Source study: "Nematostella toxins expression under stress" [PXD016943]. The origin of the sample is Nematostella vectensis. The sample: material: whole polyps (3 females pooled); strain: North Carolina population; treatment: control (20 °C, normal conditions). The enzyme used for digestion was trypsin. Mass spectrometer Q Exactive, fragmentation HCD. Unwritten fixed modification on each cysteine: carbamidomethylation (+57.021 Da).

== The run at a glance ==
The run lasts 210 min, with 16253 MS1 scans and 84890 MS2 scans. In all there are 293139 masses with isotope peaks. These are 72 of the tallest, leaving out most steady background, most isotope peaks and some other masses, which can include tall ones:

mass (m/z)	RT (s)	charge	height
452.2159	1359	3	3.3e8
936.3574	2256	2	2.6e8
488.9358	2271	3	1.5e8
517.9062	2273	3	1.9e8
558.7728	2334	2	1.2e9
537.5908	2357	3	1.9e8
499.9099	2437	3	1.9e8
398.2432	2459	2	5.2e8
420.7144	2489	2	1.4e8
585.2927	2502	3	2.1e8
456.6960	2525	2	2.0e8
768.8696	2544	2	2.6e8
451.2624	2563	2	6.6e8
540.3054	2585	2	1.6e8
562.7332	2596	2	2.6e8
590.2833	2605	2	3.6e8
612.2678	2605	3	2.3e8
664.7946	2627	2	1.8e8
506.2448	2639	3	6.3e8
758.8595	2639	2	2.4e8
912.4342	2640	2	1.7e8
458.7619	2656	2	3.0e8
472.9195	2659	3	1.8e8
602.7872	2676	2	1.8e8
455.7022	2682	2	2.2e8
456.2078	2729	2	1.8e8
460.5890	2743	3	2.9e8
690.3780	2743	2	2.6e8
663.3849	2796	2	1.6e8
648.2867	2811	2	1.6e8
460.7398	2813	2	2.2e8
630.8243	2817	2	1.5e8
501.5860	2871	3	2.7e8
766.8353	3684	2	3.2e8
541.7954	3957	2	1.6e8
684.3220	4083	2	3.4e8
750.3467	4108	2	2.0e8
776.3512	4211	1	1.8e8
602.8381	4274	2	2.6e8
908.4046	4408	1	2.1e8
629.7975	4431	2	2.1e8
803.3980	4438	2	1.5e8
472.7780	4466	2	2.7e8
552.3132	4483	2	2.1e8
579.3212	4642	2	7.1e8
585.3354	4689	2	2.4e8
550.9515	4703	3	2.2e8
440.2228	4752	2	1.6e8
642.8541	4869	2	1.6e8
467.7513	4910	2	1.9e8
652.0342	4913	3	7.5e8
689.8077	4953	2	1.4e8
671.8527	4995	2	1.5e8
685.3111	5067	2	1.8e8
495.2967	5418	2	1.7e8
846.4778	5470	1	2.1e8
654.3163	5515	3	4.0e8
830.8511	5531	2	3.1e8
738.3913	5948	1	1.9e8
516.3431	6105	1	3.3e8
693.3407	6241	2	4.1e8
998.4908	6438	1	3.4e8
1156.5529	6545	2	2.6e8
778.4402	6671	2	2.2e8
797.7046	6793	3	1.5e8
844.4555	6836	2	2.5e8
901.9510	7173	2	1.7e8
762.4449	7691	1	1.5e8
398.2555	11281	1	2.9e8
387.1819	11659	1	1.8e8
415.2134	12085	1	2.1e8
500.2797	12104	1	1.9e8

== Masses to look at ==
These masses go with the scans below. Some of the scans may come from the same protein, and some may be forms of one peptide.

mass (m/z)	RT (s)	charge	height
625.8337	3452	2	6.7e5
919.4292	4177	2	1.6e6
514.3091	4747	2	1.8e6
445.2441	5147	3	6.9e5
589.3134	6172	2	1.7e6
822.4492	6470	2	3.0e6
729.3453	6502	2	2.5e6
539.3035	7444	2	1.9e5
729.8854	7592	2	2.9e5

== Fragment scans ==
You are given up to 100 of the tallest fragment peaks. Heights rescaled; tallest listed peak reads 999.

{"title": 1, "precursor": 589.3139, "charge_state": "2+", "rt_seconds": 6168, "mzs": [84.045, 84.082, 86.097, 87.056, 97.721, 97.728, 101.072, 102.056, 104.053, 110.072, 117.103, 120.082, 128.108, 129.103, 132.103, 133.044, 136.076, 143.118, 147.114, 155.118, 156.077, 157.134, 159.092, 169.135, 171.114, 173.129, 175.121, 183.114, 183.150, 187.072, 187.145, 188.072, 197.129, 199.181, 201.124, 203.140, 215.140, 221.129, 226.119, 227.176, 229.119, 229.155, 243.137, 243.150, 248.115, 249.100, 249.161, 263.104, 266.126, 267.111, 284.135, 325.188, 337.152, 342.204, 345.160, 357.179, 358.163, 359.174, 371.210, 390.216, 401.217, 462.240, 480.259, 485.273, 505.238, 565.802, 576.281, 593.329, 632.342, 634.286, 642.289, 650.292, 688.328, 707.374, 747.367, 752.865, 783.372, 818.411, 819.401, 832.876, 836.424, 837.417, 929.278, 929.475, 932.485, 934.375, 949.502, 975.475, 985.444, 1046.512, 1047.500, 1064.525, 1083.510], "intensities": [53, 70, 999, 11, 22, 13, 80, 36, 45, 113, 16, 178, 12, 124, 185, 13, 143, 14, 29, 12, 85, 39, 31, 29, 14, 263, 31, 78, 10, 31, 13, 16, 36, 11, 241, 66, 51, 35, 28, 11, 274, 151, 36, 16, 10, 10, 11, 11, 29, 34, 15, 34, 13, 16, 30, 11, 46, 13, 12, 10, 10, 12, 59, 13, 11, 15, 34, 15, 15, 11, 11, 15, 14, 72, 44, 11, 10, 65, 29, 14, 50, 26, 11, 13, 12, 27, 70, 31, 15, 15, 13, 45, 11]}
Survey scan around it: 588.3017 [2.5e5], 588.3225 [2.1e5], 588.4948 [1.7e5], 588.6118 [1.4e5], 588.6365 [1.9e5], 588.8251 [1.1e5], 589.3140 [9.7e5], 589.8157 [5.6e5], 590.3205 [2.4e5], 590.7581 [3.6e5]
Fragment ions: 132.103: y1 +L, 203.140: y2 +A, 593.329: y5 +KFD, 707.374: y6 +N, 836.424: y7 +E, 949.502: y8 +L, 1064.525: y9 +D, 229.119: b2 +LD, 342.204: b3 +L, 975.475: b8, 1046.512: b9 +A, 818.411: y7-H2O, 819.401: y7-NH3, 932.485: y8-NH3, 1047.500: y9-NH3, 201.124: a2, 187.072: int DA, 215.140: int LE-CO, 243.137: int LE, 263.104: int FD, 357.179: int LEN, 358.163: int DLE, 390.216: int NKF, 485.273: int LENK, 84.045: immonium E-H2O, 84.082: immonium K-NH3, 86.097: immonium L/I, 87.056: immonium N, 102.056: immonium E, 120.082: immonium F
Likeliest peptide: LDLENKFDAL, probability 0.99
From: Protein CDV3 homolog (NEMVEDRAFT_v1g244991, A7SFV4)

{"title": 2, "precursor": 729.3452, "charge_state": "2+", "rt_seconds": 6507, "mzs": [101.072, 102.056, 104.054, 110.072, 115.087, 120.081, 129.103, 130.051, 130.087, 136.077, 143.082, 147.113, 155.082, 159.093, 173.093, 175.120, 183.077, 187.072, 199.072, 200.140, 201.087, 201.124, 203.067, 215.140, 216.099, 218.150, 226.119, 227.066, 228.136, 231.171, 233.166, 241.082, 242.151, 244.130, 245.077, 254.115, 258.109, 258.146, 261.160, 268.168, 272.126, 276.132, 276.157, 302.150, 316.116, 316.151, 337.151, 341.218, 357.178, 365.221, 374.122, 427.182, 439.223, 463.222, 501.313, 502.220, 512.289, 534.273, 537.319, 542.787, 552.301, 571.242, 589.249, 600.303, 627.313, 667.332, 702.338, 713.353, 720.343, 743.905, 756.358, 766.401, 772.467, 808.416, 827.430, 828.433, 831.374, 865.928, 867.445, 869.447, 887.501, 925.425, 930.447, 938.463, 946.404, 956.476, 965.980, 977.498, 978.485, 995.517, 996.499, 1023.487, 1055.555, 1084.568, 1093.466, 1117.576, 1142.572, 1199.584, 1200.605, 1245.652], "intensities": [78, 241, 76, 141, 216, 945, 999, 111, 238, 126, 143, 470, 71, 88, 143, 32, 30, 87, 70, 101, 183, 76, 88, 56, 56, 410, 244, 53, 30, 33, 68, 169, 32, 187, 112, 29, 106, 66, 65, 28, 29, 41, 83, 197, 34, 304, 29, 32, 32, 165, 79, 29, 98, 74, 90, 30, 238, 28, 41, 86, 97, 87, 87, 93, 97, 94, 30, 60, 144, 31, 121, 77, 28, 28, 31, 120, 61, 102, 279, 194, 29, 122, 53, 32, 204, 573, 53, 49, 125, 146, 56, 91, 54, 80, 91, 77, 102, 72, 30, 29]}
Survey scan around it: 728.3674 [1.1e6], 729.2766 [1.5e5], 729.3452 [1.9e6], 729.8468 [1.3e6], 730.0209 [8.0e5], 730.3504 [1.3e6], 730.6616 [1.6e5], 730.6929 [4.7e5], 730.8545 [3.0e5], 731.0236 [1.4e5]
Fragment ions: 147.113: y1 +K, 218.150: y2 +A, 365.221: y3 +F, 512.289: y4 +F, 627.313: y5 +D, 756.358: y6 +E, 869.447: y7 +L, 956.476: y8 +S, 1084.568: y9 +K, 542.787: y9^2, 1199.584: y10 +D, 600.303: y10^2, 130.051: b1 +(+42.01)-S, 374.122: b3 +ED, 502.220: b4 +K, 589.249: b5 +S, 702.338: b6 +L, 831.374: b7 +E, 946.404: b8 +D, 1093.466: b9 +F, 129.103: y1-H2O, 130.087: y1-NH3, 200.140: y2-H2O, 201.124: y2-NH3, 938.463: y8-H2O, 534.273: y9-NH3^2, 241.082: b2-H2O, 571.242: b5-H2O, 102.056: a1, 720.343: prec-H2O^2, 227.066: int ED-H2O, 244.130: int DK, 245.077: int ED, 120.081: immonium F
Likeliest peptide: (+42.01)-SEDKSLEDFFAK, probability 0.99
From: Protein CDV3 homolog (NEMVEDRAFT_v1g244991, A7SFV4)

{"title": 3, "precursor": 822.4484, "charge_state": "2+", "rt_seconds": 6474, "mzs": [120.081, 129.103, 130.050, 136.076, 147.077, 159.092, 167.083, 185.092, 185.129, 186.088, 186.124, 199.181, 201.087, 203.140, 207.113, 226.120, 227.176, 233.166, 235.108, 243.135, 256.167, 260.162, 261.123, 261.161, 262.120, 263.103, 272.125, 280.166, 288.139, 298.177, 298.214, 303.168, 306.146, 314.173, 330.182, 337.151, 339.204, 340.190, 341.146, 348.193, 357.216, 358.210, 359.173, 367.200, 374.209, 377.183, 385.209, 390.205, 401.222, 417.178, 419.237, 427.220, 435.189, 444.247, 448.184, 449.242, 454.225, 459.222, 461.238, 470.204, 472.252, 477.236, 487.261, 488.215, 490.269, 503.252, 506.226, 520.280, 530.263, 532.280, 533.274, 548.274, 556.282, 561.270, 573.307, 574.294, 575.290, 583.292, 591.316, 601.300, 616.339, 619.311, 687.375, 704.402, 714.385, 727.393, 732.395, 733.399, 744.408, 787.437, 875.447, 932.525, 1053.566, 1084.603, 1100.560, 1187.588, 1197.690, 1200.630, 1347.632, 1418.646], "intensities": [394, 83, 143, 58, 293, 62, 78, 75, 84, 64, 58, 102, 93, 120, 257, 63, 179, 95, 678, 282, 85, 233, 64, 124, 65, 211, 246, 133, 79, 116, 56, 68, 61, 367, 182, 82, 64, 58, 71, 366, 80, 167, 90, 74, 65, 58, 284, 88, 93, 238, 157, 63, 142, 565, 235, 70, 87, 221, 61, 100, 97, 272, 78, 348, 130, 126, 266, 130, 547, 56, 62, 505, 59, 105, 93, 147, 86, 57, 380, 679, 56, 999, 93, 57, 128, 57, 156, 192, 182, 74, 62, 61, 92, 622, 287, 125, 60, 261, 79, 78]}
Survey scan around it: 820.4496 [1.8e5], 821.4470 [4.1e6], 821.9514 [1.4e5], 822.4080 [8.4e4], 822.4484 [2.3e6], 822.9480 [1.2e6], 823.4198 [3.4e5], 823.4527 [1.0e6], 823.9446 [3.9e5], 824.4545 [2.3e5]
Fragment ions: 147.077: y1 +Q, 260.162: y2 +L, 444.247: y4 +PS, 591.316: y5 +F, 186.124: b2 +GK, 1053.566: b11, 1200.630: b12 +F, 130.050: y1-NH3, 243.135: y2-NH3, 427.220: y4-NH3, 573.307: y5-H2O, 574.294: y5-NH3, 120.081: immonium F
Likeliest peptide: GKAPEIGSEIAFPSLQ, probability 0.60
From: Protein CDV3 homolog (NEMVEDRAFT_v1g244991, A7SFV4), if the peptide is right

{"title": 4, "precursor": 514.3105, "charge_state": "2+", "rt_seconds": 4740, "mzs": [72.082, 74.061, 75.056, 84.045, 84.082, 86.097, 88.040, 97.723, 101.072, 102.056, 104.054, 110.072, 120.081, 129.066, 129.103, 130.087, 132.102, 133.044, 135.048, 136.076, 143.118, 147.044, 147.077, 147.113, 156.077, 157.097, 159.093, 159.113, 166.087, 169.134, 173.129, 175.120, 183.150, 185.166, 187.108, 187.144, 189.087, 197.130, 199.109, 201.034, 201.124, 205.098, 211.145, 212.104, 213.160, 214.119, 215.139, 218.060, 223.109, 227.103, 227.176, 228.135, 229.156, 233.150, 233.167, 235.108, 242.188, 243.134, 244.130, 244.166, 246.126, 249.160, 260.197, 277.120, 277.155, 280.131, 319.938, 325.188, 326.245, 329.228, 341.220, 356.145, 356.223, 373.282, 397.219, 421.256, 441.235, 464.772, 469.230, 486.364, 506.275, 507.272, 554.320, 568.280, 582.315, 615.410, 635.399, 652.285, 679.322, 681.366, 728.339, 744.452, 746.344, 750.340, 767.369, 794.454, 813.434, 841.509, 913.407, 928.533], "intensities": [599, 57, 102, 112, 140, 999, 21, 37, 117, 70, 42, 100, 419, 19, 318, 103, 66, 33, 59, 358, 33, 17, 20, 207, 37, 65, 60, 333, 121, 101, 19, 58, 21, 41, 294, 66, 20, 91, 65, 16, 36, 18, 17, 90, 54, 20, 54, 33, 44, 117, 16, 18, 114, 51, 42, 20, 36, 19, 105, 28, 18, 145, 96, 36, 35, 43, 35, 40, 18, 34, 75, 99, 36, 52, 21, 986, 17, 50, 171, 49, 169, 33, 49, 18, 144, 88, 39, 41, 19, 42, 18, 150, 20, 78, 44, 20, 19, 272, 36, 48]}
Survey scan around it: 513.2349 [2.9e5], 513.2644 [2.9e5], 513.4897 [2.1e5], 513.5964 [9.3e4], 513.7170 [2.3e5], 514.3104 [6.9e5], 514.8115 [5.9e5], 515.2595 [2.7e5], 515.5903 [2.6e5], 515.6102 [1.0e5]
Fragment ions: 147.113: y1 +K, 260.197: y2 +I, 373.282: y3 +I, 486.364: y4 +I, 615.410: y5 +E, 744.452: y6 +E, 841.509: y7 +P, 421.256: y7^2, 928.533: y8 +S, 464.772: y8^2, 187.108: b2 +VS, 129.103: y1-H2O, 130.087: y1-NH3, 242.188: y2-H2O, 159.113: a2, 199.109: int PE-CO, 215.139: int EI-CO, 227.103: int PE, 227.176: int II, 243.134: int EI, 356.145: int PEE, 469.230: int PEEI, 582.315: int PEEII, 72.082: immonium V, 84.045: immonium E-H2O, 84.082: immonium K-NH3, 86.097: immonium L/I, 102.056: immonium E
Likeliest peptide: VSPEEIIIK, probability 0.99
From: cAMP-dependent protein kinase regulatory subunit (NEMVEDRAFT_v1g234931, A7S513)

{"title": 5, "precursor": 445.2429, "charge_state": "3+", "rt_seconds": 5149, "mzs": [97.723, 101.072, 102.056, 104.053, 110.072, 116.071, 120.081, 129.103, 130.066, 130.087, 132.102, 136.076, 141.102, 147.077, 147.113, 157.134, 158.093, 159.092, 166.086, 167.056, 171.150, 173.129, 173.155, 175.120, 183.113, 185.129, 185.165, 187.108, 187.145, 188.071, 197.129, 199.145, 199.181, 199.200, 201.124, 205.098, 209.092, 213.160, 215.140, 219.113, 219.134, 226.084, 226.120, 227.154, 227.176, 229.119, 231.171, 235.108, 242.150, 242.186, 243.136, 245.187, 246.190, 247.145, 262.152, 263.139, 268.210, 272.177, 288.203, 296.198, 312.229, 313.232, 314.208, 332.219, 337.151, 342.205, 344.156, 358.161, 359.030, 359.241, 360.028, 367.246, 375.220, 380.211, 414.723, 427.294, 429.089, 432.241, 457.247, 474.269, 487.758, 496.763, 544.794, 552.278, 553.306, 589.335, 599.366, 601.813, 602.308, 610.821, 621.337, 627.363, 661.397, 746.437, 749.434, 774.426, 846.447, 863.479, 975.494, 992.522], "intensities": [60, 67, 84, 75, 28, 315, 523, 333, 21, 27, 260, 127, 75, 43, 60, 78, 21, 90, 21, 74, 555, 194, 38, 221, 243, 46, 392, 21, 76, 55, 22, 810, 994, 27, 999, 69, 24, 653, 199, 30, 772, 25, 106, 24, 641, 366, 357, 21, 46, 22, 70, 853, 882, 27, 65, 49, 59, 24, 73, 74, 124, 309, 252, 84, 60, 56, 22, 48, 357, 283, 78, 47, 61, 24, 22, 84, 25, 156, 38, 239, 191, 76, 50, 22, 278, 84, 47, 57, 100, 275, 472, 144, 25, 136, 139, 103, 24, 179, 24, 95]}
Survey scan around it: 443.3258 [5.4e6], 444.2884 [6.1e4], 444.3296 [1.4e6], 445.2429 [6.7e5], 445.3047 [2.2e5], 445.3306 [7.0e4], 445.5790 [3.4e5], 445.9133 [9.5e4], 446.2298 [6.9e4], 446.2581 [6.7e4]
Against scan 1, the neutral mass is about 156.09 Da heavier. Recurring here: that scan's b2 and b3. Shifted by that mass: scan 1's y1 to 288.203 (y2 here), y2 to 359.241 (y3 here), y5 to 749.434 (y6 here), y6 to 863.479 (y7 here), y7 to 992.522 (y8 here).
Fragment ions: 175.120: y1 +R, 288.203: y2 +L, 359.241: y3 +A, 474.269: y4 +D, 621.337: y5 +F, 749.434: y6 +K, 375.220: y6^2, 863.479: y7 +N, 432.241: y7^2, 992.522: y8 +E, 496.763: y8^2, 553.306: y9^2 +L, 610.821: y10^2 +D, 229.119: b2 +LD, 342.205: b3 +L, 158.093: y1-NH3, 457.247: y4-NH3, 846.447: y7-NH3, 487.758: y8-H2O^2, 544.794: y9-NH3^2, 601.813: y10-H2O^2, 602.308: y10-NH3^2, 201.124: a2, 314.208: a3, 358.161: int DLE, 102.056: immonium E, 120.081: immonium F
Likeliest peptide: LDLENKFDALR, probability 0.99
From: Protein CDV3 homolog (NEMVEDRAFT_v1g244991, A7SFV4)

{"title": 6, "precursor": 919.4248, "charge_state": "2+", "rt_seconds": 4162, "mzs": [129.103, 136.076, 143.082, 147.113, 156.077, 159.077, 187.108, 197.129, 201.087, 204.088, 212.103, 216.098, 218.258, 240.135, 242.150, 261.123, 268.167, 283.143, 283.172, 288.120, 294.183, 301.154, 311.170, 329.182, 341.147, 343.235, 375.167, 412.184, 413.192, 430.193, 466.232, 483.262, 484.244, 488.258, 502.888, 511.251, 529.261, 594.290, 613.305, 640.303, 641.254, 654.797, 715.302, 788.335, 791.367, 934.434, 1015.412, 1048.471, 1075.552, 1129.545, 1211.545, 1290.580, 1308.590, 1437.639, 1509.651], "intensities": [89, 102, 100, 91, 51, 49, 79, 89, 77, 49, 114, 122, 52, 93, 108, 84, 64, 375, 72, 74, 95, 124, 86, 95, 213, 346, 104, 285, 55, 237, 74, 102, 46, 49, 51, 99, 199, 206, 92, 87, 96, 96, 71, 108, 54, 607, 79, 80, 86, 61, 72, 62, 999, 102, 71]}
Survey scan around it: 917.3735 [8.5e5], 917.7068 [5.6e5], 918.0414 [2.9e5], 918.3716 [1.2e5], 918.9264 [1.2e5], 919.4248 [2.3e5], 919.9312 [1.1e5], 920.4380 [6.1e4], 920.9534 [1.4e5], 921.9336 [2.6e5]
Fragment ions: 147.113: y1 +K, 294.183: y2 +F, 594.290: y5 +NAD, 934.434: y8 +PNE, 1048.471: y9 +N, 1211.545: y10 +Y, 1308.590: y11 +P, 654.797: y11^2, 1437.639: y12 +E, 143.082: b2 +AA, 242.150: b3 +V, 329.182: b4 +S, 529.261: b6 +AE, 129.103: y1-H2O, 1290.580: y11-H2O, 311.170: b4-H2O, 511.251: b6-H2O, 159.077: int SA, 187.108: int VS, 201.087: int AE, 212.103: int NP, 261.123: int PY, 288.120: int SAE, 341.147: int PNE, 375.167: int PYN, 641.254: int PNENAD, 715.302: int PYNPNE, 136.076: immonium Y
Likeliest peptide: AAVSAEPYNPNENADFK at M+1, probability 0.90
From: cAMP-dependent protein kinase regulatory subunit (NEMVEDRAFT_v1g234931, A7S513)

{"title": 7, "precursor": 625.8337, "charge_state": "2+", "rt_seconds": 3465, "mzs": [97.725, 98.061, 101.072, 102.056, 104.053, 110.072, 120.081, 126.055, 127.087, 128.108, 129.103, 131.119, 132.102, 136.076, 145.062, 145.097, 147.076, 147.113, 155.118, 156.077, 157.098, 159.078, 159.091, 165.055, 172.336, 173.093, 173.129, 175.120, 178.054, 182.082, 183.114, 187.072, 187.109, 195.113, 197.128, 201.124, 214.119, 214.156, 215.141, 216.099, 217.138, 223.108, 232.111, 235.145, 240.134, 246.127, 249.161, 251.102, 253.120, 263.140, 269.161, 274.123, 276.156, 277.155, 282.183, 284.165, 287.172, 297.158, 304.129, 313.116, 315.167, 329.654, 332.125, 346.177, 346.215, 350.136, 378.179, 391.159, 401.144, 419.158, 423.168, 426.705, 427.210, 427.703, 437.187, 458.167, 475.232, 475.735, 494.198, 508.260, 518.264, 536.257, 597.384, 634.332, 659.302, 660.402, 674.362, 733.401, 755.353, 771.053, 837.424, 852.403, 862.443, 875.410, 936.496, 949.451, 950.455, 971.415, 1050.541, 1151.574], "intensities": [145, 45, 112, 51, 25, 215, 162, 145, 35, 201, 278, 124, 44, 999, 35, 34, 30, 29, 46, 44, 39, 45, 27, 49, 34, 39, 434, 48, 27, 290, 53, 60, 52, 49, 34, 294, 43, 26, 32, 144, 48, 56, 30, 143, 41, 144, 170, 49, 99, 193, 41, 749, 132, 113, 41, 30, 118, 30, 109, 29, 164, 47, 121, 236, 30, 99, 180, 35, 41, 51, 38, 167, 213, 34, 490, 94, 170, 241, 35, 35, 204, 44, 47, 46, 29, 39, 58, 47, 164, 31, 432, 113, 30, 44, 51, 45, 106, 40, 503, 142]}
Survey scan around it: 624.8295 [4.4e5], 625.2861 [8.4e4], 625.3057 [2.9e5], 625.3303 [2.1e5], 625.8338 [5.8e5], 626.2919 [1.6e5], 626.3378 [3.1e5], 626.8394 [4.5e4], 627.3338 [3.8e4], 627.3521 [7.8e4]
Fragment ions: 182.082: y1 +Y, 253.120: y2 +A, 518.264: y5 +PPA, 674.362: y6 +R, 837.424: y7 +Y, 936.496: y8 +V, 1050.541: y10 +GG, 1151.574: y11 +T, 201.124: b2 +VT, 315.167: b4 +GG, 733.401: b7 +VYR, 183.114: b2-H2O, 240.134: b3-H2O, 297.158: b4-H2O, 173.129: a2, 287.172: a4, 214.119: int GGV, 216.099: int TGG, 136.076: immonium Y
Likeliest peptide: VTGGVYRPPAAY, probability 0.99
From: Protein CDV3 homolog (NEMVEDRAFT_v1g244991, A7SFV4)

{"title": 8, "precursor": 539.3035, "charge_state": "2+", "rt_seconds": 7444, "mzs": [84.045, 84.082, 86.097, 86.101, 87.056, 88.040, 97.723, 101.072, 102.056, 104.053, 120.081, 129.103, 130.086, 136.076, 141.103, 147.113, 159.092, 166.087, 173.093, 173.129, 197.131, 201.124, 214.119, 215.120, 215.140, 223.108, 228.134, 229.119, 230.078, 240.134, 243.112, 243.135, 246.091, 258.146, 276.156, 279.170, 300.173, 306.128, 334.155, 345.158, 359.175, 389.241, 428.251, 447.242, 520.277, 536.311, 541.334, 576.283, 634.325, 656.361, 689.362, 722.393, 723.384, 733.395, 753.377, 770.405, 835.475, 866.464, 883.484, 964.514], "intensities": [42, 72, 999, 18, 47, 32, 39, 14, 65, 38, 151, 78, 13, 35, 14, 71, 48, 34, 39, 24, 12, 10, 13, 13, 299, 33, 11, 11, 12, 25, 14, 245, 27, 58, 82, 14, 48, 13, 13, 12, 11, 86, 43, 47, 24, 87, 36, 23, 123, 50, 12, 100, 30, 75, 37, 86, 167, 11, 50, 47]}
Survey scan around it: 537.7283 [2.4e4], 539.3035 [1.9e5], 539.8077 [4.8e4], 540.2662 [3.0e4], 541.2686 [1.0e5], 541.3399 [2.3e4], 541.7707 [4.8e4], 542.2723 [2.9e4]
Fragment ions: 147.113: y1 +K, 276.156: y2 +E, 536.311: y4 +LF, 722.393: y5 +W, 835.475: y6 +L, 964.514: y7 +E, 243.135: b2 +LE, 129.103: y1-H2O, 130.086: y1-NH3, 258.146: y2-H2O, 215.140: a2, 300.173: int LW, 447.242: int WLF, 576.283: int WLFE, 84.045: immonium E-H2O, 84.082: immonium K-NH3, 86.097: immonium L/I, 102.056: immonium E, 120.081: immonium F, 159.092: immonium W
Likeliest peptide: LELWLFEK, probability 0.95
From: cAMP-dependent protein kinase regulatory subunit (NEMVEDRAFT_v1g234931, A7S513)

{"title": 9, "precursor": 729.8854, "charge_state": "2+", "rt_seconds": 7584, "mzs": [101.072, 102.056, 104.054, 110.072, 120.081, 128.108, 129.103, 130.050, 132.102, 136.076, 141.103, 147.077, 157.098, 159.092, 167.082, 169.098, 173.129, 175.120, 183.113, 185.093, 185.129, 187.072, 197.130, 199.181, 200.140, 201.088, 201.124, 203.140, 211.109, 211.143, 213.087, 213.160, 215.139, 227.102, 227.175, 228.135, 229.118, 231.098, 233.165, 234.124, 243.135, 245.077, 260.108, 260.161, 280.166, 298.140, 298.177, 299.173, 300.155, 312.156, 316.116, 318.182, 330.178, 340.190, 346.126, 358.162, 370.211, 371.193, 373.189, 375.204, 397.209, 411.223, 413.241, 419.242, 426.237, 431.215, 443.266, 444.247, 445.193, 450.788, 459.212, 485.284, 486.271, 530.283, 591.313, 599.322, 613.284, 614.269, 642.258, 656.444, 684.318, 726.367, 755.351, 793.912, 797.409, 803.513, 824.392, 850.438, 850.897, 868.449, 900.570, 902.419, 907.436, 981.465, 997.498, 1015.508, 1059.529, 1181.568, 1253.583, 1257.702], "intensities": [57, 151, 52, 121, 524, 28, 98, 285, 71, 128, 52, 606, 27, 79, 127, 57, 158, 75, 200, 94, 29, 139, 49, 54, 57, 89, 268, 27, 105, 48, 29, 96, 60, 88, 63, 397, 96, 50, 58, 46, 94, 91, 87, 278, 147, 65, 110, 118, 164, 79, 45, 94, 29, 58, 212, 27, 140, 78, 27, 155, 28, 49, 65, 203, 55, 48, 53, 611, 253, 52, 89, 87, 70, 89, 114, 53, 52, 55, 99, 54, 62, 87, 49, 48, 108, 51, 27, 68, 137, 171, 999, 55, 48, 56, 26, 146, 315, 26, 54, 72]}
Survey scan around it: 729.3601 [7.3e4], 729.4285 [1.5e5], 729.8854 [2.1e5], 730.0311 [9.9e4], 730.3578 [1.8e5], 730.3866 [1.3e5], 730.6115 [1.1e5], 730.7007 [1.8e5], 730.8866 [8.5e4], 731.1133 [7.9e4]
Fragment ions: 147.077: y1 +Q, 260.161: y2 +L, 444.247: y4 +PS, 591.313: y5 +F, 169.098: b2 +AP, 298.140: b3 +E, 411.223: b4 +I, 684.318: b7 +GSE, 797.409: b8 +I, 868.449: b9 +A, 1015.508: b10 +F, 130.050: y1-NH3, 243.135: y2-NH3, 426.237: y4-H2O, 850.438: b9-H2O, 997.498: b10-H2O, 1181.568: b12-H2O, 141.103: a2, 280.166: int PSL-H2O, 298.177: int PSL, 300.155: int EIG, 340.190: int PEI, 397.209: int PEIG, 613.284: int PEIGSE, 101.072: immonium Q, 102.056: immonium E, 120.081: immonium F
Likeliest peptide: APEIGSEIAFPSLQ, probability 0.99
From: Protein CDV3 homolog (NEMVEDRAFT_v1g244991, A7SFV4)

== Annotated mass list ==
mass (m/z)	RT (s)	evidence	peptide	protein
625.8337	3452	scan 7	VTGGVYRPPAAY	Protein CDV3 homolog (A7SFV4)
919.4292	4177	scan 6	AAVSAEPYNPNENADFK at M+1	cAMP-dependent protein kinase regulatory subunit (A7S513)
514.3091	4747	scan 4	VSPEEIIIK	cAMP-dependent protein kinase regulatory subunit (A7S513)
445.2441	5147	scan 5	LDLENKFDALR	Protein CDV3 homolog (A7SFV4)
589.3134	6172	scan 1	LDLENKFDAL	Protein CDV3 homolog (A7SFV4)
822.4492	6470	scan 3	GKAPEIGSEIAFPSLQ (uncertain)	Protein CDV3 homolog (A7SFV4), if the peptide is right
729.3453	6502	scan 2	(+42.01)-SEDKSLEDFFAK	Protein CDV3 homolog (A7SFV4)
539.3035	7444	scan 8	LELWLFEK	cAMP-dependent protein kinase regulatory subunit (A7S513)
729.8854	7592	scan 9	APEIGSEIAFPSLQ	Protein CDV3 homolog (A7SFV4)

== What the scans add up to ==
- Scans 1, 2, 5, 7 and 9: 5 peptides of Protein CDV3 homolog (NEMVEDRAFT_v1g244991, A7SFV4). These scans cover residues 2-13, 143-154, 173-186 and 223-233 of its 235 residues. Scan 3 may belong here too.
- Scans 4, 6 and 8: 3 peptides of cAMP-dependent protein kinase regulatory subunit (NEMVEDRAFT_v1g234931, A7S513). These scans cover residues 84-100, 119-126 and 144-152 of its 373 residues.